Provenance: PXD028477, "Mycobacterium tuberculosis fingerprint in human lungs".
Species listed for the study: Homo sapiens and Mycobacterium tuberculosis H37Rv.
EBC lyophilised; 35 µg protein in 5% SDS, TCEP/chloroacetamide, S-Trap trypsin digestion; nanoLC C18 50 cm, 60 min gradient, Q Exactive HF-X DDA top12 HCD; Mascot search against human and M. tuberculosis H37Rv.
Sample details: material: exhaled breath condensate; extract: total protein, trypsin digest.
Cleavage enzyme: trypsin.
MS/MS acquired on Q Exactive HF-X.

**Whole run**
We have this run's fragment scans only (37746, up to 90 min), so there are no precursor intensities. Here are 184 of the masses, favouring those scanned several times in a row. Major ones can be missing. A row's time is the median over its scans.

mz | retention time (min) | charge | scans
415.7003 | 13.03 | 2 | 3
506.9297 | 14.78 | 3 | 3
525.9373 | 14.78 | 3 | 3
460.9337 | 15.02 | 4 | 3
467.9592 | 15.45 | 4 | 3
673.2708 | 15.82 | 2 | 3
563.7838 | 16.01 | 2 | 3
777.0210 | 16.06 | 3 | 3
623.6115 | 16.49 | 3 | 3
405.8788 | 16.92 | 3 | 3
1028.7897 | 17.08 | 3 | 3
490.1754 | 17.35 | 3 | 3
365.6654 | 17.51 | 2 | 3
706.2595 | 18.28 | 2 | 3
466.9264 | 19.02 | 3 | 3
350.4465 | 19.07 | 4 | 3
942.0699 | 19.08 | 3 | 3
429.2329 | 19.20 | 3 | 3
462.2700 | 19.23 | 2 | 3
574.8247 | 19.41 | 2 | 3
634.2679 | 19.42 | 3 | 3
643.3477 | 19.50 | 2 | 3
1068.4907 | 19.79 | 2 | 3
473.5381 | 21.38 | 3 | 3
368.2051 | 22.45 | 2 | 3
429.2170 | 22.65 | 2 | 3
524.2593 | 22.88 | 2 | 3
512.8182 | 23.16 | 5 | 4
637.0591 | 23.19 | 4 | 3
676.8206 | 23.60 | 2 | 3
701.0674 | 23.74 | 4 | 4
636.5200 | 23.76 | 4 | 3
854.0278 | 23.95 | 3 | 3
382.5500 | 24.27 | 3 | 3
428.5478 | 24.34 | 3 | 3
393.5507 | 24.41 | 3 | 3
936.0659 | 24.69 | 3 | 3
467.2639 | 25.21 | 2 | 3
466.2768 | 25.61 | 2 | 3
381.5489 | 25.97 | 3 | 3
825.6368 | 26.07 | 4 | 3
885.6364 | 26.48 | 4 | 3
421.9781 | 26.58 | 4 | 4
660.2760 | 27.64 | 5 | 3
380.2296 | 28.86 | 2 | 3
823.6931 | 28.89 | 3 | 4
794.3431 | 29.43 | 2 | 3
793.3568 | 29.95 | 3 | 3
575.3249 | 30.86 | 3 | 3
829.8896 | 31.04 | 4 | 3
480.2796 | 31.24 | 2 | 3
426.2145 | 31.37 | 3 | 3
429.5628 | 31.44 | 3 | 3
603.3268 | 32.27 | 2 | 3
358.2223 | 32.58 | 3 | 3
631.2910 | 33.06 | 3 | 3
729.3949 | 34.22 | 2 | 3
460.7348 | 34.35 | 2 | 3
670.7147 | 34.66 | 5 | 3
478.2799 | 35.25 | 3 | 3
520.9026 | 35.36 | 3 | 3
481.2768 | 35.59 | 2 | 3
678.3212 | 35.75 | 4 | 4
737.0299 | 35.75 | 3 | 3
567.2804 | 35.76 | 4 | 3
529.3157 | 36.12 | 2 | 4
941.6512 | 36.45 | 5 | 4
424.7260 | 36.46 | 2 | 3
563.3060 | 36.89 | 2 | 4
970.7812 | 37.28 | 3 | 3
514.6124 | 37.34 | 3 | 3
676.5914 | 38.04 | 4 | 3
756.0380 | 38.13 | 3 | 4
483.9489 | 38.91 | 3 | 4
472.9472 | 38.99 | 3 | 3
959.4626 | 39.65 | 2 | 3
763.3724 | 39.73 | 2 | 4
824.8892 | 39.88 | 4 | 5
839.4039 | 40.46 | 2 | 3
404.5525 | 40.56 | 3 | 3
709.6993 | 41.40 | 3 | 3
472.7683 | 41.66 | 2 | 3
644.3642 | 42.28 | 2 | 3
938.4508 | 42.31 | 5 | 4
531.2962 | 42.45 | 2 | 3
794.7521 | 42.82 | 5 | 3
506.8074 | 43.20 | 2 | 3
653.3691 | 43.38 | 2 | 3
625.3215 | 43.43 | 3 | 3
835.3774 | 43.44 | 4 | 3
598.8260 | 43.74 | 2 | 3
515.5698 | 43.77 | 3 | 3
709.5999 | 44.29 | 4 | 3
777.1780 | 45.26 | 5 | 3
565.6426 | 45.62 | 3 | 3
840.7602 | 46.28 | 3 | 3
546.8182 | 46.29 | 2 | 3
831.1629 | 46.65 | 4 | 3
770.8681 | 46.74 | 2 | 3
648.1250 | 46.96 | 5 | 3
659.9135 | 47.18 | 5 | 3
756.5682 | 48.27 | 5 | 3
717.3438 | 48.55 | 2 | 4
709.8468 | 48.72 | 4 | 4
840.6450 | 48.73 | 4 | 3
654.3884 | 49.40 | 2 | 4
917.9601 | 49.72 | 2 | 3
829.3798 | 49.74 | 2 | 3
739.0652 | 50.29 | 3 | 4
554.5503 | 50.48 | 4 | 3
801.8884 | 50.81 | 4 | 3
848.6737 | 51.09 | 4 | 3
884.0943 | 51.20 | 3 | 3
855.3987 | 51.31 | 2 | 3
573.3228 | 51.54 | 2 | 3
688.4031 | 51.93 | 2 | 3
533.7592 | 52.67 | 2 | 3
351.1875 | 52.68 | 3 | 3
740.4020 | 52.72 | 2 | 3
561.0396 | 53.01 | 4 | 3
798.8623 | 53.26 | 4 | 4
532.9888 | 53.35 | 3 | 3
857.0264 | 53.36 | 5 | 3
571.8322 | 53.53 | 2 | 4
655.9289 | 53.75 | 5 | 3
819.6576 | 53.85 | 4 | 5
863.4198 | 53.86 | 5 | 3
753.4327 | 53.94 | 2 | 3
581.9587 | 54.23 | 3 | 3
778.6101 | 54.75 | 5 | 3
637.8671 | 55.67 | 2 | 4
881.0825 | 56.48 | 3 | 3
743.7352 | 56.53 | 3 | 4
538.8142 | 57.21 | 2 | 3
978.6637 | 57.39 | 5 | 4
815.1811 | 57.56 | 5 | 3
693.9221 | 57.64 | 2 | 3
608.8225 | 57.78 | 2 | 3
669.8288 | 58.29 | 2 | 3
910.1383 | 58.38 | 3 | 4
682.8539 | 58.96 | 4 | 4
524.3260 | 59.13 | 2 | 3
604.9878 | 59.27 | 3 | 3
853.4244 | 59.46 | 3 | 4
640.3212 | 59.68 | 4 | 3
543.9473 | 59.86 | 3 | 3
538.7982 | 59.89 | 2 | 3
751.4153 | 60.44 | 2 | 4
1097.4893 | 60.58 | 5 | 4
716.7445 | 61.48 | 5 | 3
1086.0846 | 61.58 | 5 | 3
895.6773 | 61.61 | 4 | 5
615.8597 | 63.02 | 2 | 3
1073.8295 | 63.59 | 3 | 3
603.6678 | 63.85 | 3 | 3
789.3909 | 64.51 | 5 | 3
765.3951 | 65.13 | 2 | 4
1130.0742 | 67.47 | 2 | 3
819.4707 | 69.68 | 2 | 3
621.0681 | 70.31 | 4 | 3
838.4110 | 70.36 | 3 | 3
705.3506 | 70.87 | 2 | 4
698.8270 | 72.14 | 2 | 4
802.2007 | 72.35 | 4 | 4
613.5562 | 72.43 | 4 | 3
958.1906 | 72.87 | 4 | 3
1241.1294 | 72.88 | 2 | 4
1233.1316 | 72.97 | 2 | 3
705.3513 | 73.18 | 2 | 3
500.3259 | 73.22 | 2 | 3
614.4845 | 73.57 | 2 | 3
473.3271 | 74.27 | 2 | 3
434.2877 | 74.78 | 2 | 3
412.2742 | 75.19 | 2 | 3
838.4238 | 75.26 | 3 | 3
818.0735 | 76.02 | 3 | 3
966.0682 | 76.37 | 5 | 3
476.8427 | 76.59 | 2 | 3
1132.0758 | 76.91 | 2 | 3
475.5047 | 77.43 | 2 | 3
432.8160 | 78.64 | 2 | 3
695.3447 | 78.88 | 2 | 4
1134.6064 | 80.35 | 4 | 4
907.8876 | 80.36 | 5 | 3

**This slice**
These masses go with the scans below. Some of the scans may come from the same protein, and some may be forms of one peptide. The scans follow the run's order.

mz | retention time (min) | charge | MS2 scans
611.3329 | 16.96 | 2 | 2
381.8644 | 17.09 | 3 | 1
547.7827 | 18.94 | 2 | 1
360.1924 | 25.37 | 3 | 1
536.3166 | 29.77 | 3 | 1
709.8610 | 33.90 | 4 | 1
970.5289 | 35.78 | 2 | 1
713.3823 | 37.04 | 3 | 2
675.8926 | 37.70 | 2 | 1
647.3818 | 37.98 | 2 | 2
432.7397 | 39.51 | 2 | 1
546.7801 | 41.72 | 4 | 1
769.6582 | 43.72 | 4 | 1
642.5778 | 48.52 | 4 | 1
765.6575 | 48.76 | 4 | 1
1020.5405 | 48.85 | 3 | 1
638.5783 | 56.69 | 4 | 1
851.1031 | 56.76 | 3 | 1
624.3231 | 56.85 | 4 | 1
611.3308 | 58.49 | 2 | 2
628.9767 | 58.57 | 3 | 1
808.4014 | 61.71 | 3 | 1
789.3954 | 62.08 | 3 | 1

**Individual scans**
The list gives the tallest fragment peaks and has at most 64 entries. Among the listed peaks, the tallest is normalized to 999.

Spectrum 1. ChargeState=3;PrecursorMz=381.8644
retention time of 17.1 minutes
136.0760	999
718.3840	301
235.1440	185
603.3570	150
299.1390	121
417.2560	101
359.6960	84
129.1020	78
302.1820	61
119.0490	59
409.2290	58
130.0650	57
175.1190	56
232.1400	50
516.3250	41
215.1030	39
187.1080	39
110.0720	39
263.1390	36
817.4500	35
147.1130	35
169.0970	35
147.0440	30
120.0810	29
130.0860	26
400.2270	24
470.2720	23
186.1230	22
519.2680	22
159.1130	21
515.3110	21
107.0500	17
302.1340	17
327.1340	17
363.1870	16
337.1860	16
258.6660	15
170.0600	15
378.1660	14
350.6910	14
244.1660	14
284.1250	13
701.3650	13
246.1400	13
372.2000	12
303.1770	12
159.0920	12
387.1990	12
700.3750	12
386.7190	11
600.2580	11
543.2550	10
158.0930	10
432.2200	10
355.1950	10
Ions assigned:
175.12 → y1 +R
232.14 → y2 +G
417.26 → y3 +K[Carbamidomethyl]
516.33 → y4 +V
258.67 → y4^2
603.36 → y5 +S
302.18 → y5^2
718.38 → y6 +D
359.70 → y6^2
817.45 → y7 +V
409.23 → y7^2
327.13 → b2 +YY
158.09 → y1-NH3
400.23 → y3-NH3
700.38 → y6-H2O
350.69 → y6-H2O^2
299.14 → a2
159.11 → internal SV-CO
169.10 → internal SV-H2O
187.11 → internal SV
215.10 → internal VD
235.14 → internal YV-CO
263.14 → internal YV
284.13 → internal VDS-H2O
302.13 → internal VDS
378.17 → internal YVD
136.08 → immonium Y
Top candidate: YYVDSVK[Carbamidomethyl]GR
Certainty: 0.90
From: Immunoglobulin heavy variable 3-7 (IGHV3-7, P01780)

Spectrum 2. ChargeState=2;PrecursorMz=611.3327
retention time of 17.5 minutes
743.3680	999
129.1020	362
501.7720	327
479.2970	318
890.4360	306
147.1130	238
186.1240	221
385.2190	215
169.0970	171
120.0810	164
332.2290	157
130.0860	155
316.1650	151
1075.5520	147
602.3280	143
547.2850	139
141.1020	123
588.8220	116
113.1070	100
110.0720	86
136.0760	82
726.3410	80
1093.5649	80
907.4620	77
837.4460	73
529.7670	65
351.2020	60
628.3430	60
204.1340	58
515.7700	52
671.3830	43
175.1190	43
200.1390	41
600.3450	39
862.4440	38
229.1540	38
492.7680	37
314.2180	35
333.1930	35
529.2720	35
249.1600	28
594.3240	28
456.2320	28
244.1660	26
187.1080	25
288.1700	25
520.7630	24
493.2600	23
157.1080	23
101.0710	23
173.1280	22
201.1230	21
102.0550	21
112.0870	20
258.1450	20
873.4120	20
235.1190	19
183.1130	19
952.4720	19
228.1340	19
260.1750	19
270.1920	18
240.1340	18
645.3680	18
Ions assigned:
147.11 → y1 +K
332.23 → y2 +K[Carbamidomethyl]
479.30 → y3 +F
594.32 → y4 +D
837.45 → y7 +GSV
952.47 → y8 +D
270.19 → b2 +RL
385.22 → b3 +D
529.27 → b5 +GS
628.34 → b6 +V
743.37 → b7 +D
890.44 → b8 +F
1075.55 → b9 +K[Carbamidomethyl]
129.10 → y1-H2O
130.09 → y1-NH3
314.22 → y2-H2O
726.34 → b7-NH3
873.41 → b8-NH3
529.77 → b9-NH3^2
600.35 → a6
862.44 → a8
602.33 → parent-H2O^2
169.10 → internal SV-H2O
187.11 → internal SV
333.19 → internal FK[Carbamidomethyl]
547.29 → internal VDFK[Carbamidomethyl]
112.09 → immonium R-NH3
120.08 → immonium F
Top candidate: RLDGSVDFK[Carbamidomethyl]K
Certainty: 0.90
From: Fibrinogen gamma chain (FGG, P02679)

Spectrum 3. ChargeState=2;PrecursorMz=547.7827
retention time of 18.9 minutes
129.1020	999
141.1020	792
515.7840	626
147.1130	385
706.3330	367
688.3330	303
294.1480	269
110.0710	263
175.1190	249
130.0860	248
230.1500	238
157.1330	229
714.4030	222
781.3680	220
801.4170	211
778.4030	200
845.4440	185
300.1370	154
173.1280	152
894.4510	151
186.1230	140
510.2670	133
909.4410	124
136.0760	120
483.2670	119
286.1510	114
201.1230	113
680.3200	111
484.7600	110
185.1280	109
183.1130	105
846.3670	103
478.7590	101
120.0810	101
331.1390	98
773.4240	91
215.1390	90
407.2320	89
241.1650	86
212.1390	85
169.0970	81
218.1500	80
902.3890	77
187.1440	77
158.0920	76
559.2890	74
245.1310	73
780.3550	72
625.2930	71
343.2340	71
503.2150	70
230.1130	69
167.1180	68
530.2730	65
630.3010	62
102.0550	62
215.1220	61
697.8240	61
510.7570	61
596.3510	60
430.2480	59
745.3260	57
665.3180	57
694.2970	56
Ions assigned:
147.11 → y1 +K
294.15 → y2 +M[Oxidation]
407.23 → y3 +I
665.32 → y5 +EE
778.40 → y6 +L
909.44 → y7 +M
430.25 → b3 +K[Carbamidomethyl]ML
559.29 → b4 +E
688.33 → b5 +E
801.42 → b6 +I
129.10 → y1-H2O
130.09 → y1-NH3
230.15 → y2-CH4SO
343.23 → y3-CH4SO
714.40 → y6-CH4SO
845.44 → y7-CH4SO
300.14 → b2-NH3
773.42 → a6
515.78 → parent-CH4SO^2
503.22 → internal MLEE
102.06 → immonium E
Top candidate: K[Carbamidomethyl]MLEEIM[Oxidation]K
Certainty: 0.80
Other contenders: [Carbamidomethyl]-KMLEEIM[Oxidation]K (prob. 0.10)
The fragments leave the site open.
From: Fibrinogen gamma chain (FGG, P02679)

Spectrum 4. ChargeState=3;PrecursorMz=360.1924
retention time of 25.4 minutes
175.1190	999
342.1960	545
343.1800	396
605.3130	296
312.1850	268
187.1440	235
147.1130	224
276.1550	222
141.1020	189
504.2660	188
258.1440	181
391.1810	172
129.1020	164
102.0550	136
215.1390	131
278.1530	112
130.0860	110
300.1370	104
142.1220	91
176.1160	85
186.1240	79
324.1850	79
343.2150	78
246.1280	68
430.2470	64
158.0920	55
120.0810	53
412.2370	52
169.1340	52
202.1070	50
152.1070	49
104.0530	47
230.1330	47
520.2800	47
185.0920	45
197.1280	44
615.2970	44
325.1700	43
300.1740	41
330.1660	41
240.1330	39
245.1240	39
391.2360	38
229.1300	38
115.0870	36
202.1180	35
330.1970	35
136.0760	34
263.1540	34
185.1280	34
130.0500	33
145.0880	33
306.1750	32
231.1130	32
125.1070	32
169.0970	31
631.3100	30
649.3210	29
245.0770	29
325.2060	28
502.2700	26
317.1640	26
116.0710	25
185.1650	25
Ions assigned:
147.11 → y1 +K
278.15 → y2 +M
391.24 → y3 +I
520.28 → y4 +E
649.32 → y5 +E
317.16 → b2 +K[Carbamidomethyl]M
430.25 → b3 +L
129.10 → y1-H2O
130.09 → y1-NH3
502.27 → y4-H2O
631.31 → y5-H2O
300.14 → b2-NH3
412.24 → b3-H2O
102.06 → immonium E
104.05 → immonium M
Top candidate: K[Carbamidomethyl]MLEEIMK
Certainty: 0.35
Other contenders: none of these (prob. 0.65)
From: Fibrinogen gamma chain (FGG, P02679), if the peptide is right

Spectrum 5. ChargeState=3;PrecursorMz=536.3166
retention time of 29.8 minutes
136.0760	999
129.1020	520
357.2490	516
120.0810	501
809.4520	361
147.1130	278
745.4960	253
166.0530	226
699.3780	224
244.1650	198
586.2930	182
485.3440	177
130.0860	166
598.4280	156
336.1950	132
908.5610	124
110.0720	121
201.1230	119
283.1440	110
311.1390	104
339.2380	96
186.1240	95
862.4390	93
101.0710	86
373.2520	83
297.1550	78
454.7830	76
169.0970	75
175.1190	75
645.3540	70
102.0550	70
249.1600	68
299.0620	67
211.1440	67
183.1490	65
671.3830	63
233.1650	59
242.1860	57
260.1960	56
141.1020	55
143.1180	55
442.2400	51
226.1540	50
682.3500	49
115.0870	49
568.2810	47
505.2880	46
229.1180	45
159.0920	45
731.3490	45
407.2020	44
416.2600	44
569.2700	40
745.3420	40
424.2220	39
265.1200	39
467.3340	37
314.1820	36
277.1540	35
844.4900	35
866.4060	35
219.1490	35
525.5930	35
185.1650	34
Ions assigned:
147.11 → y1 +K
260.20 → y2 +L
357.25 → y3 +P
485.34 → y4 +K
598.43 → y5 +I
745.50 → y6 +F
373.25 → y6^2
908.56 → y7 +Y
454.78 → y7^2
314.18 → b3 +GAK[Carbamidomethyl]
442.24 → b4 +Q
586.29 → b6 +SG
699.38 → b7 +L
862.44 → b8 +Y
129.10 → y1-H2O
130.09 → y1-NH3
242.19 → y2-H2O
339.24 → y3-H2O
467.33 → y4-H2O
297.16 → b3-NH3
568.28 → b6-H2O
569.27 → b6-NH3
682.35 → b7-NH3
101.07 → a2
671.38 → a7
183.15 → internal PL-CO
211.14 → internal PL
226.15 → internal KP
249.16 → internal LY-CO
277.15 → internal LY
283.14 → internal YF-CO
311.14 → internal YF
424.22 → internal LYF
120.08 → immonium F
136.08 → immonium Y
Top candidate: GAK[Carbamidomethyl]QSGLYFIKPLK
Certainty: 0.50
Other contenders: [Carbamidomethyl]-GAKQSGLYFIKPLK (prob. 0.25); none of these (prob. 0.25)
The fragments leave the site open.
From: Fibrinogen gamma chain (FGG, P02679), if the peptide is right

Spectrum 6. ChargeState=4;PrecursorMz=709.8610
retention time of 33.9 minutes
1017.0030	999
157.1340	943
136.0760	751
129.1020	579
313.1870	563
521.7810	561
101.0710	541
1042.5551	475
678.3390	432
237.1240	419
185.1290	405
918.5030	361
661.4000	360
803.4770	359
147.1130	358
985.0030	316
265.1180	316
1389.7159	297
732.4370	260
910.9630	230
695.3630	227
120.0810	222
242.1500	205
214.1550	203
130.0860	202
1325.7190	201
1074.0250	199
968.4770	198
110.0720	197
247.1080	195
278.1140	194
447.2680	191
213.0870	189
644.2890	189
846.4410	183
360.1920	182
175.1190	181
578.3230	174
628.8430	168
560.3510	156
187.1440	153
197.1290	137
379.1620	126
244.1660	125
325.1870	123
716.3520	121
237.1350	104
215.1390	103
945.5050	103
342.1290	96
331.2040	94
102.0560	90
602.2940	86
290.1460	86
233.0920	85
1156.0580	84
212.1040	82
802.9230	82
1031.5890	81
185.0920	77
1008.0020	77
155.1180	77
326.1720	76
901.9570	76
Ions assigned:
175.12 → y1 +R
447.27 → y3 +K[Carbamidomethyl]S
560.35 → y4 +L
661.40 → y5 +T
331.20 → y5^2
732.44 → y6 +A
803.48 → y7 +A
918.50 → y8 +D
1031.59 → y9 +I
1389.72 → y12 +PNM[Oxidation]
695.36 → y12^2
802.92 → y14^2 +SK
846.44 → y15^2 +S
910.96 → y16^2 +E
968.48 → y17^2 +D
1017.00 → y18^2 +P
678.34 → y18^3
1074.03 → y19^2 +N
716.35 → y19^3
185.13 → b2 +AI
313.19 → b3 +Q
1325.72 → y12-CH4SO
901.96 → y16-H2O^2
985.00 → y18-CH4SO^2
1008.00 → y18-H2O^2
157.13 → a2
185.09 → internal PD-CO
187.14 → internal LT-CO
197.13 → internal LT-H2O
212.10 → internal NP
213.09 → internal PD
214.16 → internal IQ-CO
215.14 → internal LT
237.12 → internal TY-CO
242.15 → internal IQ
247.11 → internal TY-H2O
265.12 → internal TY
278.11 → internal YN
342.13 → internal PDE
379.16 → internal TYN
644.29 → internal PDESSK
101.07 → immonium Q
102.06 → immonium E
136.08 → immonium Y
Top candidate: AIQLTYNPDESSKPNM[Oxidation]IDAATLK[Carbamidomethyl]SR
Certainty: 0.65
Other contenders: AIQLTYNPDESSKP[Oxidation]NMIDAATLK[Carbamidomethyl]SR (prob. 0.05); none of these (prob. 0.30)
The fragments leave the site open.
From: Fibrinogen gamma chain (FGG, P02679), if the peptide is right

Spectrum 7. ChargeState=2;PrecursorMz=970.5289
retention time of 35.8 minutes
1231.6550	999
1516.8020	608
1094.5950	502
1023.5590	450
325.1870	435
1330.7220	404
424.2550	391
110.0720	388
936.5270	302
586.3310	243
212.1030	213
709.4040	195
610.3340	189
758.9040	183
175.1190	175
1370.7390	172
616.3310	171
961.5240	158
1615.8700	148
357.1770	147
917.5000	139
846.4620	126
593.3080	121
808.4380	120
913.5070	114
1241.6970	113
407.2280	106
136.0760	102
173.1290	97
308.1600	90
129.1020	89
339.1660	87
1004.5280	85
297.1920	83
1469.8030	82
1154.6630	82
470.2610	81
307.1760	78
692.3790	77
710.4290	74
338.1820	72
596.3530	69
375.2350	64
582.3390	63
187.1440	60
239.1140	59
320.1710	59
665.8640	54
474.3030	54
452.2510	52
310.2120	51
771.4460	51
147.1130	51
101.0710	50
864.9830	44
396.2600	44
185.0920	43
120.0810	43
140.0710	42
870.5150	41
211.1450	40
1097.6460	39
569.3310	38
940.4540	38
Ions assigned:
175.12 → y1 +R
375.24 → y3 +VT
474.30 → y4 +V
710.43 → y6 +HV
936.53 → y8 +PE
1023.56 → y9 +S
1094.60 → y10 +A
1231.66 → y11 +H
616.33 → y11^2
1330.72 → y12 +V
665.86 → y12^2
1516.80 → y13 +W
758.90 → y13^2
1615.87 → y14 +V
808.44 → y14^2
864.98 → y15^2 +L
913.51 → y16^2 +P
212.10 → b2 +NP
325.19 → b3 +L
424.26 → b4 +V
610.33 → b5 +W
709.40 → b6 +V
846.46 → b7 +H
917.50 → b8 +A
1004.53 → b9 +S
307.18 → b3-H2O
308.16 → b3-NH3
407.23 → b4-NH3
593.31 → b5-NH3
692.38 → b6-NH3
297.19 → a3
396.26 → a4
582.34 → a5
961.52 → parent-H2O^2
185.09 → internal SP
211.15 → internal PL
310.21 → internal PLV
110.07 → immonium H
Top candidate: NPLVWVHASPEHVVVTR
Certainty: 0.99
From: Inter-alpha-trypsin inhibitor heavy chain H4 (ITIH4, Q14624)

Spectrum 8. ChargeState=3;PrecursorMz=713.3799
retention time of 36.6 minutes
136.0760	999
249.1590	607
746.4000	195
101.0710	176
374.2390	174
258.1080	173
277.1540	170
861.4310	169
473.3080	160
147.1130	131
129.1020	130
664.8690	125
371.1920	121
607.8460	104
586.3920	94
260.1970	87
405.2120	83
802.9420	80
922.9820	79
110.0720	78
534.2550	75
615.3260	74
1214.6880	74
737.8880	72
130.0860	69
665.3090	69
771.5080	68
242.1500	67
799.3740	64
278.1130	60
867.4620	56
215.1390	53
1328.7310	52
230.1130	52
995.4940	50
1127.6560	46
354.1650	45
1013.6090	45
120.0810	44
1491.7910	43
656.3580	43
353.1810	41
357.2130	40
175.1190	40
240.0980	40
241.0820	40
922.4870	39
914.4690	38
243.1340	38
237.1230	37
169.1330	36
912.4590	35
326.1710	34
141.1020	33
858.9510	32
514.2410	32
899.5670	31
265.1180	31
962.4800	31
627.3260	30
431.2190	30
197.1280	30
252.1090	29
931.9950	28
Ions assigned:
147.11 → y1 +K
260.20 → y2 +L
374.24 → y3 +N
473.31 → y4 +V
586.39 → y5 +I
771.51 → y6 +K[Carbamidomethyl]
899.57 → y7 +Q
1013.61 → y8 +N
1127.66 → y9 +N
1214.69 → y10 +S
607.85 → y10^2
1328.73 → y11 +N
664.87 → y11^2
1491.79 → y12 +Y
746.40 → y12^2
802.94 → y13^2 +I
867.46 → y14^2 +E
277.15 → b2 +YL
405.21 → b3 +Q
534.26 → b4 +E
129.10 → y1-H2O
130.09 → y1-NH3
357.21 → y3-NH3
656.36 → y11-NH3^2
737.89 → y12-NH3^2
858.95 → y14-NH3^2
922.49 → y15-H2O^2
922.98 → y15-NH3^2
249.16 → a2
215.14 → internal EI-CO
230.11 → internal QE-CO
240.10 → internal QE-H2O
242.15 → internal LQ
243.13 → internal EI
258.11 → internal QE
278.11 → internal YN
353.18 → internal LQE-H2O
371.19 → internal LQE
101.07 → immonium Q
136.08 → immonium Y
Top candidate: YLQEIYNSNNQK[Carbamidomethyl]IVNLK
Certainty: 0.90
From: Fibrinogen gamma chain (FGG, P02679)

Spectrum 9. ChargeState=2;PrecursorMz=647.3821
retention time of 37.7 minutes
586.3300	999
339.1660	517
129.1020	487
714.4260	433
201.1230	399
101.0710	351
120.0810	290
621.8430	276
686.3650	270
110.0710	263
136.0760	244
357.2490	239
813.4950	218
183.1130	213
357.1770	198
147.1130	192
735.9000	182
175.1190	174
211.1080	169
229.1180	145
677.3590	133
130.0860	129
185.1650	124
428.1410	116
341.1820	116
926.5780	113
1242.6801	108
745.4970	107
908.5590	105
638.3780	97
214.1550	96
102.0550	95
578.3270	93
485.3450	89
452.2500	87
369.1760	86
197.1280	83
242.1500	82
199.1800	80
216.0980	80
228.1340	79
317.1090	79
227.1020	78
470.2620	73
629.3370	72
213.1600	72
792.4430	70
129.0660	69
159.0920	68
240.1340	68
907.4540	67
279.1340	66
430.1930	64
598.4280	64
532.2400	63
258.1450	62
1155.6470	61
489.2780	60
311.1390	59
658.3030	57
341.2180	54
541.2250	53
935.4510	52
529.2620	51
Ions assigned:
147.11 → y1 +K
357.25 → y3 +PL
485.35 → y4 +K
598.43 → y5 +I
745.50 → y6 +F
908.56 → y7 +Y
216.10 → b2 +QS
129.10 → y1-H2O
130.09 → y1-NH3
369.18 → b4-NH3
532.24 → b5-NH3
101.07 → a1
638.38 → parent-H2O^2
240.13 → internal SGL-H2O
258.15 → internal SGL
120.08 → immonium F
136.08 → immonium Y
Top candidate: QSGLYFIKPLK
Certainty: 0.99
From: Fibrinogen gamma chain (FGG, P02679)

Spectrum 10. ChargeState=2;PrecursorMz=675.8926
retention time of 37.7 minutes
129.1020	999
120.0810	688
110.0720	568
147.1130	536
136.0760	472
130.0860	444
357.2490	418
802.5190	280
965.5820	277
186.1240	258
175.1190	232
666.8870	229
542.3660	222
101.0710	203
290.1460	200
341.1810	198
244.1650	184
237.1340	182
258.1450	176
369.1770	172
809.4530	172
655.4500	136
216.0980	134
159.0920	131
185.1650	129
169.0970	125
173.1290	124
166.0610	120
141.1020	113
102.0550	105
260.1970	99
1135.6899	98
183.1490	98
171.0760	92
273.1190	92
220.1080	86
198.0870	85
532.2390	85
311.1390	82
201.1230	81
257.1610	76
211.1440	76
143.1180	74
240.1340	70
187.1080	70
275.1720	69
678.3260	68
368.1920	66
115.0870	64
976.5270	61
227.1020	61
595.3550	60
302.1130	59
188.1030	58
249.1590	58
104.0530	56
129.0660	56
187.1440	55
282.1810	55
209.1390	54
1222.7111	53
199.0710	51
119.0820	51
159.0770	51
Relative to scan 9, this peptide measures about 57.02 Da heavier. Shared peaks include scan 9's b2, y1 and y3. Moved by the same mass: that scan's y4 to 542.37, y5 to 655.45, y6 to 802.52, y7 to 965.58.
Ions assigned:
147.11 → y1 +K
260.20 → y2 +L
357.25 → y3 +P
542.37 → y4 +K[Carbamidomethyl]
655.45 → y5 +I
802.52 → y6 +F
965.58 → y7 +Y
1135.69 → y9 +GL
1222.71 → y10 +S
216.10 → b2 +QS
273.12 → b3 +G
129.10 → y1-H2O
130.09 → y1-NH3
198.09 → b2-H2O
199.07 → b2-NH3
368.19 → b4-H2O
369.18 → b4-NH3
532.24 → b5-NH3
678.33 → b6-H2O
976.53 → b8-H2O
101.07 → a1
188.10 → a2
666.89 → parent-H2O^2
183.15 → internal PL-CO
211.14 → internal PL
240.13 → internal SGL-H2O
258.15 → internal SGL
311.14 → internal YF
120.08 → immonium F
136.08 → immonium Y
Top candidate: QSGLYFIK[Carbamidomethyl]PLK
Certainty: 0.90
From: Fibrinogen gamma chain (FGG, P02679)

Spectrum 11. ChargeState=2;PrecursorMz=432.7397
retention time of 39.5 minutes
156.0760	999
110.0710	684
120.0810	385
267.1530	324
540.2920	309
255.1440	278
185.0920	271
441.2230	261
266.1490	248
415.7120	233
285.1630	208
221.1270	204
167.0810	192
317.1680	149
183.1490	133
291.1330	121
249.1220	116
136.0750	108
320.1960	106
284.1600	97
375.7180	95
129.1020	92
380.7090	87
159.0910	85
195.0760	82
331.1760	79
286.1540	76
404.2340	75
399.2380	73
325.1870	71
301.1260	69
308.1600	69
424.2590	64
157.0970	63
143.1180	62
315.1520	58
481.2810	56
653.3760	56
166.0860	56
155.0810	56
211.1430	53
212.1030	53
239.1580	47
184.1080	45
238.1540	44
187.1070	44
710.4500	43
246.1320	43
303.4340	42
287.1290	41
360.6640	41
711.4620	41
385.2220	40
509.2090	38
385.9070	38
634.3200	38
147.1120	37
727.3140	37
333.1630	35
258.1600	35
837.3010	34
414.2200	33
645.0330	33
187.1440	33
Compared with scan 7, the neutral mass is about 1075.58 Da lighter. Shared peaks include that scan's b2, b3 and b4. Shifted by that mass, divided by the ion's charge: that scan's y11 to 156.08 (y1 here), y12 to 255.14 (y2 here), y13 to 441.22 (y3 here), y14 to 540.29 (y4 here), y16^2 to 375.72 (y6^2 here).
Ions assigned:
156.08 → y1 +H
255.14 → y2 +V
441.22 → y3 +W
540.29 → y4 +V
653.38 → y5 +L
375.72 → y6^2 +P
212.10 → b2 +NP
325.19 → b3 +L
424.26 → b4 +V
195.08 → b2-NH3
308.16 → b3-NH3
184.11 → a2
183.15 → internal PL-CO
211.14 → internal PL
258.16 → internal VW-CO
286.15 → internal VW
385.22 → internal VWV
399.24 → internal LVW
110.07 → immonium H
159.09 → immonium W
Top candidate: NPLVWVH
Certainty: 0.99
From: Inter-alpha-trypsin inhibitor heavy chain H4 (ITIH4, Q14624)

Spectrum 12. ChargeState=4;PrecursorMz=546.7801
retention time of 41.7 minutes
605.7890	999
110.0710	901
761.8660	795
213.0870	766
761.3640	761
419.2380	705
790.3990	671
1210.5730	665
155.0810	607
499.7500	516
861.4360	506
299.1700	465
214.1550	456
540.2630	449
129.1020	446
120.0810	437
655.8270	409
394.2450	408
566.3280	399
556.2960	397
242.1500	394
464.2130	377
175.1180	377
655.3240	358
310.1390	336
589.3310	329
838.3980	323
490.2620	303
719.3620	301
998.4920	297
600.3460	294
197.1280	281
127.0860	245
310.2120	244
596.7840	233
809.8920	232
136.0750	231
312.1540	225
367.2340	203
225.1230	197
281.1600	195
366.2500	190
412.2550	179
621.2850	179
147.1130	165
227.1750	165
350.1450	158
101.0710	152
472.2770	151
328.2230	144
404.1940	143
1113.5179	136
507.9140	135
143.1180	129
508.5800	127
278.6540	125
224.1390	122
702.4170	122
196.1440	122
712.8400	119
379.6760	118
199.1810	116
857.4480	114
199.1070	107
Ions assigned:
175.12 → y1 +R
419.24 → y3 +PF
556.30 → y4 +H
278.65 → y4^2
719.36 → y5 +Y
790.40 → y6 +A
861.44 → y7 +A
998.49 → y8 +H
499.75 → y8^2
1113.52 → y9 +D
1210.57 → y10 +P
605.79 → y10^2
404.19 → y10^3
655.32 → y11^2 +V
712.84 → y12^2 +D
761.36 → y13^2 +P
507.91 → y13^3
809.89 → y14^2 +P
540.26 → y14^3
838.40 → y15^2 +G
242.15 → b2 +QL
299.17 → b3 +G
412.26 → b4 +L
566.33 → b6 +PG
596.78 → y10-H2O^2
224.14 → b2-H2O
225.12 → b2-NH3
281.16 → b3-H2O
394.25 → b4-H2O
857.45 → b9-H2O
101.07 → a1
214.16 → a2
127.09 → internal PG-CO
155.08 → internal PG
197.13 → internal VP
213.09 → internal PD
310.14 → internal PPD
312.15 → internal PDV
350.15 → internal PDH
464.21 → internal PGPPD
621.29 → internal PPDVPD
110.07 → immonium H
120.08 → immonium F
136.08 → immonium Y
655.83 → y11^2 iso1
761.87 → y13^2 iso1
Top candidate: QLGLPGPPDVPDHAAYHPFR
Certainty: 0.99
From: Inter-alpha-trypsin inhibitor heavy chain H4 (ITIH4, Q14624)

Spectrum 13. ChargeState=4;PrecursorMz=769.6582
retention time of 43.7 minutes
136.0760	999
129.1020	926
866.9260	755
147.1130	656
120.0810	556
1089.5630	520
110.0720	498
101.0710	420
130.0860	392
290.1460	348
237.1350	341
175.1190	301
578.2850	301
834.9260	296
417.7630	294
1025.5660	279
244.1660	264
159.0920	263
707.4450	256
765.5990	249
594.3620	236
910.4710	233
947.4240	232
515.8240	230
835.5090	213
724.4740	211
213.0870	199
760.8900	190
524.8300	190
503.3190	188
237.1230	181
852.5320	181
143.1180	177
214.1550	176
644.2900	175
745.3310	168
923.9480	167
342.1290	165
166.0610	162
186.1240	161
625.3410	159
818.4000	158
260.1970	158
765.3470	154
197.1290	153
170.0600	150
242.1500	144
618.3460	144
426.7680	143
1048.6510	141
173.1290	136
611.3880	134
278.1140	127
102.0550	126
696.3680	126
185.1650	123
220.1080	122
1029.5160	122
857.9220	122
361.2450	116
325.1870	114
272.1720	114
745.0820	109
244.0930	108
Ions assigned:
147.11 → y1 +K
260.20 → y2 +L
361.25 → y3 +T
503.32 → y5 +AA
618.35 → y6 +D
1089.56 → y10
696.37 → y13^2 +SSK
760.89 → y14^2 +E
818.40 → y15^2 +D
866.93 → y16^2 +P
578.29 → y16^3
923.95 → y17^2 +N
242.15 → b2 +QL
611.39 → b5 +IK[Carbamidomethyl]A
724.47 → b6 +I
852.53 → b7 +Q
426.77 → b7^2
129.10 → y1-H2O
130.09 → y1-NH3
1025.57 → y10-CH4SO
834.93 → y16-CH4SO^2
857.92 → y16-H2O^2
594.36 → b5-NH3
707.45 → b6-NH3
835.51 → b7-NH3
417.76 → b7-H2O^2
1048.65 → b9-H2O
524.83 → b9-H2O^2
101.07 → a1
214.16 → a2
213.09 → internal PD
278.11 → internal YN
342.13 → internal PDE
644.29 → internal PDESSK
102.06 → immonium E
136.08 → immonium Y
Top candidate: QLIK[Carbamidomethyl]AIQLTYNPDESSKPNM[Oxidation]IDAATLK
Certainty: 0.65
Other contenders: none of these (prob. 0.35)
From: Fibrinogen gamma chain (FGG, P02679), if the peptide is right

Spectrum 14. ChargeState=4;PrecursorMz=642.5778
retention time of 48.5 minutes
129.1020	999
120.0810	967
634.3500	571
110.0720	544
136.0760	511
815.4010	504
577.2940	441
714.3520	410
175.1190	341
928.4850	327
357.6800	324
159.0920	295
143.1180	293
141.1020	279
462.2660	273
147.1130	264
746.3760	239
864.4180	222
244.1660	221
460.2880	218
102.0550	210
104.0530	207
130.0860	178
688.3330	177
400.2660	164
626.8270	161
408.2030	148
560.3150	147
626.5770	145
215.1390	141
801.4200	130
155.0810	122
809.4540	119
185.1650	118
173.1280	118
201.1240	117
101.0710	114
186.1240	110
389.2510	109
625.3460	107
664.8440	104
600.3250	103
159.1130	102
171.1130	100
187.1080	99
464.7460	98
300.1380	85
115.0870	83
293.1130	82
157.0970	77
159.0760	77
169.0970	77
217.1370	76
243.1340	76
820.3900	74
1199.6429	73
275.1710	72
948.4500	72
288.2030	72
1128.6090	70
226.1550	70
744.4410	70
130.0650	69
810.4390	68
Ions assigned:
175.12 → y1 +R
288.20 → y2 +I
462.27 → y4 +SS
577.29 → y5 +D
714.35 → y6 +H
357.68 → y6^2
815.40 → y7 +T
408.20 → y7^2
928.49 → y8 +L
464.75 → y8^2
1128.61 → y10 +SI
1199.64 → y11 +A
600.33 → y11^2
664.84 → y12^2 +E
746.38 → y13^2 +Y
688.33 → b5
801.42 → b6 +I
948.45 → b7 +M[Oxidation]
300.14 → b2-NH3
626.58 → parent-CH4SO^4
159.08 → internal AS
173.13 → internal SI-CO
201.12 → internal SI
215.14 → internal LT
243.13 → internal LE
293.11 → internal YE
102.06 → immonium E
104.05 → immonium M
110.07 → immonium H
136.08 → immonium Y
626.83 → parent-CH4SO^4 iso1
Top candidate: K[Carbamidomethyl]MLEEIM[Oxidation]KYEASILTHDSSIR
Certainty: 0.65
Other contenders: [Carbamidomethyl]-KMLEEIM[Oxidation]KYEASILTHDSSIR (prob. 0.05); none of these (prob. 0.30)
The fragments leave the site open.
From: Fibrinogen gamma chain (FGG, P02679), if the peptide is right

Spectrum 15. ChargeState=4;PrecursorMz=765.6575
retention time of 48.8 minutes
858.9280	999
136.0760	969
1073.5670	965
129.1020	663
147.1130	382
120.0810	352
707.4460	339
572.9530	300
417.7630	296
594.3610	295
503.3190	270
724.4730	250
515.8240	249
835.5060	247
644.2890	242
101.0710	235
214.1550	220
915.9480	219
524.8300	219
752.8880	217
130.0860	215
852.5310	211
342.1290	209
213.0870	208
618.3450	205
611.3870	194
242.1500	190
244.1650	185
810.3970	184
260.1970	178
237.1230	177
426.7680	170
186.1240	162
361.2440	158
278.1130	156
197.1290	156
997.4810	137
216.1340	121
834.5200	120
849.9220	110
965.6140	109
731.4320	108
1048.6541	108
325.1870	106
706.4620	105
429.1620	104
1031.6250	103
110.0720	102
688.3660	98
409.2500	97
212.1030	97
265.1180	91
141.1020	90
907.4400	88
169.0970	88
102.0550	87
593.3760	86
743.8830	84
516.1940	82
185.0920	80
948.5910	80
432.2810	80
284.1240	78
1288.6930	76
Ions assigned:
147.11 → y1 +K
260.20 → y2 +L
361.24 → y3 +T
432.28 → y4 +A
503.32 → y5 +A
618.35 → y6 +D
731.43 → y7 +I
1073.57 → y10 +PNM
1288.69 → y12 +SK
688.37 → y13^2 +S
752.89 → y14^2 +E
810.40 → y15^2 +D
858.93 → y16^2 +P
572.95 → y16^3
915.95 → y17^2 +N
997.48 → y18^2 +Y
242.15 → b2 +QL
611.39 → b5 +IK[Carbamidomethyl]A
724.47 → b6 +I
852.53 → b7 +Q
426.77 → b7^2
965.61 → b8 +L
129.10 → y1-H2O
130.09 → y1-NH3
743.88 → y14-H2O^2
849.92 → y16-H2O^2
907.44 → y17-NH3^2
593.38 → b5-H2O
594.36 → b5-NH3
706.46 → b6-H2O
707.45 → b6-NH3
834.52 → b7-H2O
835.51 → b7-NH3
417.76 → b7-H2O^2
948.59 → b8-NH3
1048.65 → b9-H2O
524.83 → b9-H2O^2
101.07 → a1
214.16 → a2
185.09 → internal PD-CO
212.10 → internal NP
213.09 → internal PD
216.13 → internal SK
237.12 → internal TY-CO
265.12 → internal TY
278.11 → internal YN
342.13 → internal PDE
429.16 → internal PDES
516.19 → internal PDESS
644.29 → internal PDESSK
102.06 → immonium E
136.08 → immonium Y
Top candidate: QLIK[Carbamidomethyl]AIQLTYNPDESSKPNMIDAATLK
Certainty: 0.70
Other contenders: none of these (prob. 0.30)
From: Fibrinogen gamma chain (FGG, P02679), if the peptide is right

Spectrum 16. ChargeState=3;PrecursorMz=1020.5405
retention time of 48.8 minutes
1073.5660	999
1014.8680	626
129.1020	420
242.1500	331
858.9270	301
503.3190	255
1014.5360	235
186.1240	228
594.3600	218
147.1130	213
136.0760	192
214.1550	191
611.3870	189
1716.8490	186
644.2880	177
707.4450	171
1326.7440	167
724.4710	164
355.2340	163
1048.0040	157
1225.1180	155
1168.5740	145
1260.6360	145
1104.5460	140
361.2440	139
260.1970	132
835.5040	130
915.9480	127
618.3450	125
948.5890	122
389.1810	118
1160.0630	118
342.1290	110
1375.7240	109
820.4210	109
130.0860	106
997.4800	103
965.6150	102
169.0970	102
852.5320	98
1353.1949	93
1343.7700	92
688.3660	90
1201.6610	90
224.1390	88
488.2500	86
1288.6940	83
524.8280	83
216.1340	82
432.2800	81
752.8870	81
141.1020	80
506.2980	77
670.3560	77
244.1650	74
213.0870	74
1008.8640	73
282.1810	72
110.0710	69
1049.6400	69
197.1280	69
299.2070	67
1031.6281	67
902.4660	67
Ions assigned:
147.11 → y1 +K
260.20 → y2 +L
361.24 → y3 +T
432.28 → y4 +A
503.32 → y5 +A
618.35 → y6 +D
1073.57 → y10
1201.66 → y11 +K
1288.69 → y12 +S
1375.72 → y13 +S
688.37 → y13^2
752.89 → y14^2 +E
1716.85 → y16 +PD
858.93 → y16^2
915.95 → y17^2 +N
997.48 → y18^2 +Y
1048.00 → y19^2 +T
1104.55 → y20^2 +L
1168.57 → y21^2 +Q
1225.12 → y22^2 +I
1260.64 → y23^2 +A
1353.19 → y24^2 +K[Carbamidomethyl]
902.47 → y24^3
242.15 → b2 +QL
355.23 → b3 +I
611.39 → b5 +K[Carbamidomethyl]A
724.47 → b6 +I
852.53 → b7 +Q
965.62 → b8 +L
1343.77 → b11 +TYN
129.10 → y1-H2O
130.09 → y1-NH3
1160.06 → y21-NH3^2
224.14 → b2-H2O
594.36 → b5-NH3
707.45 → b6-NH3
835.50 → b7-NH3
948.59 → b8-NH3
1049.64 → b9-NH3
524.83 → b9-H2O^2
1326.74 → b11-NH3
214.16 → a2
1014.54 → parent-H2O^3
1014.87 → parent-NH3^3
213.09 → internal PD
216.13 → internal SK
299.21 → internal IK[Carbamidomethyl]
342.13 → internal PDE
644.29 → internal PDESSK
136.08 → immonium Y
Top candidate: QLIK[Carbamidomethyl]AIQLTYNPDESSKPNMIDAATLK
Certainty: 0.90
From: Fibrinogen gamma chain (FGG, P02679)

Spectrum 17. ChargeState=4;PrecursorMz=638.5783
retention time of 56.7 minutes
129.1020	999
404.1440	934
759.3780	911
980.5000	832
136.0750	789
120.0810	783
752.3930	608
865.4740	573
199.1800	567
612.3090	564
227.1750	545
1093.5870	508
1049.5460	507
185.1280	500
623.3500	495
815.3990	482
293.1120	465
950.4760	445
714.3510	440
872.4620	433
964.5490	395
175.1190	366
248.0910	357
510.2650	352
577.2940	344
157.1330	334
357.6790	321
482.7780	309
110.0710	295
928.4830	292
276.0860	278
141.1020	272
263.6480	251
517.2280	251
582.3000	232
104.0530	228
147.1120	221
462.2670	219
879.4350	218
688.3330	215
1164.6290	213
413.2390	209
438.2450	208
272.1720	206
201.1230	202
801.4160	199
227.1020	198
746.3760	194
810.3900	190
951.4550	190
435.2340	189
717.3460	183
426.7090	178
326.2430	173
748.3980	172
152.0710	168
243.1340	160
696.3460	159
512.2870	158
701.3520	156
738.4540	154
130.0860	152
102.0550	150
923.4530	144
Ions assigned:
175.12 → y1 +R
462.27 → y4 +SSI
577.29 → y5 +D
714.35 → y6 +H
357.68 → y6^2
815.40 → y7 +T
928.48 → y8 +L
746.38 → y13^2
688.33 → b5
801.42 → b6 +I
612.31 → b9^2 +MKY
696.35 → y6-H2O
512.29 → y9-H2O^2
102.06 → immonium E
104.05 → immonium M
110.07 → immonium H
136.08 → immonium Y
Top candidate: KMLE[Carbamidomethyl]EIMKYEASILTHDSSIR
Certainty: 0.25
Other contenders: KMLEE[Carbamidomethyl]IMKYEASILTHDSSIR (prob. 0.25); K[Carbamidomethyl]MLEEIMKYEASILTHDSSIR (prob. 0.20); KM[Carbamidomethyl]LEEIMKYEASILTHDSSIR (prob. 0.05); none of these (prob. 0.25)
The fragments leave the site open.
From: Fibrinogen gamma chain (FGG, P02679), if the peptide is right

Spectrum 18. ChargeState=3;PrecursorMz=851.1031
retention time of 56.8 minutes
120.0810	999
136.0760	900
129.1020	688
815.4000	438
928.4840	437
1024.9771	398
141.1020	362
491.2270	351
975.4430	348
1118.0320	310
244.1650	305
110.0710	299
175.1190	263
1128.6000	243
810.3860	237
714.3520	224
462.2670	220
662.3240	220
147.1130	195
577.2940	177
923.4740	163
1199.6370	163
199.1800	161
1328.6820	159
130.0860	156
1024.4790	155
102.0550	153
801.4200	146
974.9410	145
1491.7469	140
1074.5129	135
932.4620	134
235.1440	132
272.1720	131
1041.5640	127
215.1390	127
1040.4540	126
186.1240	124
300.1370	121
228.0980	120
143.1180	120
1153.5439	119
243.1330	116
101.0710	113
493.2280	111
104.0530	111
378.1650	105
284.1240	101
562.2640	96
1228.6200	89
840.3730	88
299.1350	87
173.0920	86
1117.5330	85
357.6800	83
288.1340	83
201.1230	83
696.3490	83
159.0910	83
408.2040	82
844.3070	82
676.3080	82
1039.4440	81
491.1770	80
Ions assigned:
175.12 → y1 +R
462.27 → y4 +SSI
577.29 → y5 +D
714.35 → y6 +H
357.68 → y6^2
815.40 → y7 +T
408.20 → y7^2
928.48 → y8 +L
1041.56 → y9 +I
1128.60 → y10 +S
1199.64 → y11 +A
1328.68 → y12 +E
1491.75 → y13 +Y
801.42 → b6
932.46 → b7 +M
696.35 → y6-H2O
923.47 → y16-H2O^2
300.14 → b2-NH3
102.06 → immonium E
104.05 → immonium M
110.07 → immonium H
136.08 → immonium Y
Top candidate: K[Carbamidomethyl]MLEEIMKYEASILTHDSSIR
Certainty: 0.60
Other contenders: KM[Carbamidomethyl]LEEIMKYEASILTHDSSIR (prob. 0.10); [Carbamidomethyl]-KMLEEIMKYEASILTHDSSIR (prob. 0.10); none of these (prob. 0.20)
The fragments leave the site open.
From: Fibrinogen gamma chain (FGG, P02679), if the peptide is right

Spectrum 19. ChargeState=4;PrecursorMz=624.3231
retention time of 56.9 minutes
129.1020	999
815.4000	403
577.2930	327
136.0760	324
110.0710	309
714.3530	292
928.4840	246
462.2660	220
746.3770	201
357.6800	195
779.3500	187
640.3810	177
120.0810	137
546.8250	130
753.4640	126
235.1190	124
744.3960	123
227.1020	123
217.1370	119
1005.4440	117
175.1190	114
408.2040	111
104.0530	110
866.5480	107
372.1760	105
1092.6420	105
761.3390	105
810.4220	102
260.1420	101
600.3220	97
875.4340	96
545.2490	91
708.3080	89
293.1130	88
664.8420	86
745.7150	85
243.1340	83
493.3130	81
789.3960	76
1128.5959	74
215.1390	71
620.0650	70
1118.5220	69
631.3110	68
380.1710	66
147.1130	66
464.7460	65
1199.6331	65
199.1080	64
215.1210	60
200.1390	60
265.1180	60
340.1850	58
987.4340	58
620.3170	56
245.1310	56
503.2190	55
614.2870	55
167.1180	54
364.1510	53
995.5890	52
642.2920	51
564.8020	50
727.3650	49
Ions assigned:
175.12 → y1 +R
462.27 → y4 +SSI
577.29 → y5 +D
714.35 → y6 +H
357.68 → y6^2
815.40 → y7 +T
408.20 → y7^2
928.48 → y8 +L
464.75 → y8^2
1128.60 → y10 +SI
564.80 → y10^2
1199.63 → y11 +A
600.32 → y11^2
664.84 → y12^2 +E
746.38 → y13^2 +Y
810.42 → y14^2 +K
745.72 → y19^3
789.40 → y20^3 +M
260.14 → b2 +KM
631.31 → b5 +LEE
744.40 → b6 +I
875.43 → b7 +M
614.29 → b5-NH3
620.07 → parent-NH3^4
215.14 → internal LT
217.14 → internal ML-CO
243.13 → internal LE
245.13 → internal ML
265.12 → internal YE-CO
293.11 → internal YE
364.15 → internal YEA
372.18 → internal LEE
503.22 → internal MLEE
104.05 → immonium M
110.07 → immonium H
136.08 → immonium Y
620.32 → parent-NH3^4 iso1
Top candidate: KMLEEIMKYEASILTHDSSIR
Certainty: 0.99
From: Fibrinogen gamma chain (FGG, P02679)

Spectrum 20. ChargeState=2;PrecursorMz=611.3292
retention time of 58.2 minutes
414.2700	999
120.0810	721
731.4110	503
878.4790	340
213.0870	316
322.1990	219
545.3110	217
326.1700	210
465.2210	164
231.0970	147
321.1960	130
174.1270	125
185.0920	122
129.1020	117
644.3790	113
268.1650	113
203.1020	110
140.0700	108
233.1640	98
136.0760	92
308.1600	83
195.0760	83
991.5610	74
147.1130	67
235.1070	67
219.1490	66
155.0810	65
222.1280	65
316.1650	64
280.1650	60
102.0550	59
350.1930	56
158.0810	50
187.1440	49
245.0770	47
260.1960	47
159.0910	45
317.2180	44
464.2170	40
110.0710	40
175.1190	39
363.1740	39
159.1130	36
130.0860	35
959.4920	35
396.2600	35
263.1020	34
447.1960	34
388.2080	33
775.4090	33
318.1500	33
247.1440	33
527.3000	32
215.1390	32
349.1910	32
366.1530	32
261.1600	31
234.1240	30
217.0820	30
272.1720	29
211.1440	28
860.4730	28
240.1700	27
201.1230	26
Ions assigned:
147.11 → y1 +K
260.20 → y2 +L
317.22 → y3 +G
414.27 → y4 +P
545.31 → y5 +M
644.38 → y6 +V
731.41 → y7 +S
878.48 → y8 +F
991.56 → y9 +L
231.10 → b2 +ET
129.10 → y1-H2O
130.09 → y1-NH3
396.26 → y4-H2O
860.47 → y8-H2O
213.09 → b2-H2O
326.17 → b3-H2O
102.06 → a1
203.10 → a2
155.08 → internal PG
187.14 → internal TL-CO
215.14 → internal TL
233.16 → internal LF-CO
235.11 → internal FS
261.16 → internal LF
268.17 → internal PGL
318.15 → internal SVM
120.08 → immonium F
Top candidate: ETLFSVMPGLK
Certainty: 0.99
From: Inter-alpha-trypsin inhibitor heavy chain H4 (ITIH4, Q14624)

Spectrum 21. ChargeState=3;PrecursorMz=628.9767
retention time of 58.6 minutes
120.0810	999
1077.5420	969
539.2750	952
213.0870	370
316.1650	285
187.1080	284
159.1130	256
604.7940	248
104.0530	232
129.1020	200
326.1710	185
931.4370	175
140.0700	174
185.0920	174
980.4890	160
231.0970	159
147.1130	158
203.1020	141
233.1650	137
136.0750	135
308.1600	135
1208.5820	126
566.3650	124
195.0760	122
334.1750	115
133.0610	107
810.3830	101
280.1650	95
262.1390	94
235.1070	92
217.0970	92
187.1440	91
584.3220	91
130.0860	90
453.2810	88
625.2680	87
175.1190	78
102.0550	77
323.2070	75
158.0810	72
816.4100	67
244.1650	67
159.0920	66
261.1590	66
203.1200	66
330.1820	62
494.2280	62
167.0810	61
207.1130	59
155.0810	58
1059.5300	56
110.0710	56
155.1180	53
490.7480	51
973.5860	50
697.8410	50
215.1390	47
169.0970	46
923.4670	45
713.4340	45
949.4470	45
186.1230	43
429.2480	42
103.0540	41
Relative to scan 20, the neutral mass is about 663.26 Da heavier. Recurring here: that scan's b2 and y1. Moved by the same mass: that scan's y2 to 923.47 (y7 here), y3 to 980.49 (y8 here), y4 to 1077.54 (y9 here), y5 to 1208.58 (y10 here).
Ions assigned:
147.11 → y1 +K
262.14 → y2 +D
494.23 → y4 +TM
625.27 → y5 +M
810.38 → y6 +K[Carbamidomethyl]
923.47 → y7 +L
980.49 → y8 +G
490.75 → y8^2
1077.54 → y9 +P
539.28 → y9^2
1208.58 → y10 +M
604.79 → y10^2
697.84 → y12^2 +SV
231.10 → b2 +ET
129.10 → y1-H2O
130.09 → y1-NH3
1059.53 → y9-H2O
213.09 → b2-H2O
326.17 → b3-H2O
102.06 → a1
203.10 → a2
155.08 → internal PG
159.11 → internal SV-CO
169.10 → internal SV-H2O
187.11 → internal SV
187.14 → internal TL-CO
207.11 → internal FS-CO
215.14 → internal TL
217.10 → internal FS-H2O
233.17 → internal LF-CO
235.11 → internal FS
261.16 → internal LF
316.17 → internal FSV-H2O
334.18 → internal FSV
453.28 → internal PGLK[Carbamidomethyl]
584.32 → internal PGLK[Carbamidomethyl]M
104.05 → immonium M
120.08 → immonium F
Top candidate: ETLFSVMPGLK[Carbamidomethyl]MTMDK
Certainty: 0.90
From: Inter-alpha-trypsin inhibitor heavy chain H4 (ITIH4, Q14624)

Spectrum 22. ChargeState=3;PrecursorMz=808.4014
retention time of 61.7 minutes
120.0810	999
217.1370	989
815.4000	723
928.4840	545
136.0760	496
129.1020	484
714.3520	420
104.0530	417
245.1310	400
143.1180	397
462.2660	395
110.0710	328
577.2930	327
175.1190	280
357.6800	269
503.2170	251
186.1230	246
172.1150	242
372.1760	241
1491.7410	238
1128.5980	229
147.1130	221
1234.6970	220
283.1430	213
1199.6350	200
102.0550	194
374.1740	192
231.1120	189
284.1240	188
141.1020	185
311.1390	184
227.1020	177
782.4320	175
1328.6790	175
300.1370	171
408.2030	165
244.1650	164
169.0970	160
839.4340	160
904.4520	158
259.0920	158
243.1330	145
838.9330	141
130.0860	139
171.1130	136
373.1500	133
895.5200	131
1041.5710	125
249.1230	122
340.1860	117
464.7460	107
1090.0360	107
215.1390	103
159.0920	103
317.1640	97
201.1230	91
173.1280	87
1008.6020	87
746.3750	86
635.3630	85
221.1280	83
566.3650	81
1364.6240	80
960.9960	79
Relative to scan 19, the neutral mass is about 71.08 Da lighter. The peaks in common include that scan's y6^2, y7, y7^2, y8, y8^2, y10, y11 and y13^2.
Ions assigned:
175.12 → y1 +R
462.27 → y4 +SSI
577.29 → y5 +D
714.35 → y6 +H
357.68 → y6^2
815.40 → y7 +T
408.20 → y7^2
928.48 → y8 +L
464.75 → y8^2
1041.57 → y9 +I
1128.60 → y10 +S
1199.64 → y11 +A
1328.68 → y12 +E
1491.74 → y13 +Y
746.38 → y13^2
838.93 → y14^2 +K[Carbamidomethyl]
904.45 → y15^2 +M
961.00 → y16^2 +I
1090.04 → y18^2 +EE
245.13 → b2 +ML
374.17 → b3 +E
503.22 → b4 +E
1364.62 → b11-H2O
217.14 → a2
173.13 → internal SI-CO
201.12 → internal SI
215.14 → internal LT
243.13 → internal LE
259.09 → internal EE
317.16 → internal MK[Carbamidomethyl]
372.18 → internal LEE
102.06 → immonium E
104.05 → immonium M
110.07 → immonium H
136.08 → immonium Y
839.43 → y14^2 iso1
Top candidate: MLEEIMK[Carbamidomethyl]YEASILTHDSSIR
Certainty: 0.90
From: Fibrinogen gamma chain (FGG, P02679)

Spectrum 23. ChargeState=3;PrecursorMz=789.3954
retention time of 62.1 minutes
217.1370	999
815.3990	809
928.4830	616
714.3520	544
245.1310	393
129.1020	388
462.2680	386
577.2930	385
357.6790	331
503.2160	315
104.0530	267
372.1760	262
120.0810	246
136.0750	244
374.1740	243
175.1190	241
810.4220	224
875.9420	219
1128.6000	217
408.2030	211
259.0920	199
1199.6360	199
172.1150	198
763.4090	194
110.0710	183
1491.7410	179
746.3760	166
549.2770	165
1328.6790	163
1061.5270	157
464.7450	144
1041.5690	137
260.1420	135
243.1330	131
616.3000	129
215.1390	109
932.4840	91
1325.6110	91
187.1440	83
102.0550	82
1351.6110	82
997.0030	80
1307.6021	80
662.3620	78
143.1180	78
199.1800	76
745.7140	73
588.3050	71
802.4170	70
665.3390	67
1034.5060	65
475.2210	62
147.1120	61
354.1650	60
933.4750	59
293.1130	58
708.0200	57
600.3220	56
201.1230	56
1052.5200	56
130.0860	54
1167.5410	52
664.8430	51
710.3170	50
Relative to scan 22, this peptide measures about 57.02 Da lighter. The peaks in common include scan 22's y8, y8^2, y9, y10, y11, y12, y13 and y13^2. Moved by the same mass, divided by the ion's charge: that scan's y14^2 to 810.42, y15^2 to 875.94, y16^2 to 932.48, y18^2 to 1061.53.
Ions assigned:
175.12 → y1 +R
462.27 → y4 +SSI
577.29 → y5 +D
714.35 → y6 +H
357.68 → y6^2
815.40 → y7 +T
408.20 → y7^2
928.48 → y8 +L
464.75 → y8^2
1041.57 → y9 +I
1128.60 → y10 +S
1199.64 → y11 +A
600.32 → y11^2
1328.68 → y12 +E
664.84 → y12^2
1491.74 → y13 +Y
746.38 → y13^2
810.42 → y14^2 +K
875.94 → y15^2 +M
932.48 → y16^2 +I
997.00 → y17^2 +E
1061.53 → y18^2 +E
708.02 → y18^3
745.71 → y19^3 +L
245.13 → b2 +ML
374.17 → b3 +E
503.22 → b4 +E
616.30 → b5 +I
1167.54 → b9
1325.61 → b11 +AS
1052.52 → y18-H2O^2
1307.60 → b11-H2O
217.14 → a2
475.22 → a4
588.31 → a5
187.14 → internal LT-CO
201.12 → internal SI
215.14 → internal LT
243.13 → internal LE
259.09 → internal EE
260.14 → internal MK
293.11 → internal YE
354.17 → internal LEE-H2O
372.18 → internal LEE
102.06 → immonium E
104.05 → immonium M
110.07 → immonium H
136.08 → immonium Y
665.34 → y12^2 iso1
Top candidate: MLEEIMKYEASILTHDSSIR
Certainty: 0.99
From: Fibrinogen gamma chain (FGG, P02679)

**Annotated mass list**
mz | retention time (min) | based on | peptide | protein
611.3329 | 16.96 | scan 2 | RLDGSVDFK[Carbamidomethyl]K | FGG
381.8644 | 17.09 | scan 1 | YYVDSVK[Carbamidomethyl]GR | IGHV3-7
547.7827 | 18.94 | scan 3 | K[Carbamidomethyl]MLEEIM[Oxidation]K (site uncertain) | FGG
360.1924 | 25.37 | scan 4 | K[Carbamidomethyl]MLEEIMK (only a guess) | FGG, if the peptide is right
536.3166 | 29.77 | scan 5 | GAK[Carbamidomethyl]QSGLYFIKPLK (only a guess) | FGG, if the peptide is right
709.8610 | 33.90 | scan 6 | AIQLTYNPDESSKPNM[Oxidation]IDAATLK[Carbamidomethyl]SR (uncertain) | FGG, if the peptide is right
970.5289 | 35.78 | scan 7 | NPLVWVHASPEHVVVTR | ITIH4
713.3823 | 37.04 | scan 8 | YLQEIYNSNNQK[Carbamidomethyl]IVNLK | FGG
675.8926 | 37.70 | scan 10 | QSGLYFIK[Carbamidomethyl]PLK | FGG
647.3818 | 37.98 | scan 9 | QSGLYFIKPLK | FGG
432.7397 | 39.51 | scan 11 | NPLVWVH | ITIH4
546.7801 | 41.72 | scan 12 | QLGLPGPPDVPDHAAYHPFR | ITIH4
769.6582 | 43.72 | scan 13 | QLIK[Carbamidomethyl]AIQLTYNPDESSKPNM[Oxidation]IDAATLK (uncertain) | FGG, if the peptide is right
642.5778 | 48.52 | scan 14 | K[Carbamidomethyl]MLEEIM[Oxidation]KYEASILTHDSSIR (uncertain) | FGG, if the peptide is right
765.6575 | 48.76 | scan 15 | QLIK[Carbamidomethyl]AIQLTYNPDESSKPNMIDAATLK (uncertain) | FGG, if the peptide is right
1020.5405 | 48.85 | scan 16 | QLIK[Carbamidomethyl]AIQLTYNPDESSKPNMIDAATLK | FGG
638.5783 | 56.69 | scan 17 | KMLE[Carbamidomethyl]EIMKYEASILTHDSSIR (only a guess) | FGG, if the peptide is right
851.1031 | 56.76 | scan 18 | K[Carbamidomethyl]MLEEIMKYEASILTHDSSIR (uncertain) | FGG, if the peptide is right
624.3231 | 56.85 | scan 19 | KMLEEIMKYEASILTHDSSIR | FGG
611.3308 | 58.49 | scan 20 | ETLFSVMPGLK | ITIH4
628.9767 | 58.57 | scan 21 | ETLFSVMPGLK[Carbamidomethyl]MTMDK | ITIH4
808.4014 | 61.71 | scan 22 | MLEEIMK[Carbamidomethyl]YEASILTHDSSIR | FGG
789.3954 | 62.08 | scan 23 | MLEEIMKYEASILTHDSSIR | FGG

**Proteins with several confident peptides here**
- Scans 2, 3, 8, 9, 10, 16, 19, 22 and 23: 7 peptides of Fibrinogen gamma chain (FGG, P02679). These scans cover residues 85-111, 114-151, 189-199 and 223-232 of its 453 residues. Scans 4, 5, 6, 13, 14, 15, 17 and 18 may belong here too.
- Scans 7, 11, 12, 20 and 21: 5 peptides of Inter-alpha-trypsin inhibitor heavy chain H4 (ITIH4, Q14624). These scans cover residues 669-688, 789-805 and 816-831 of its 930 residues.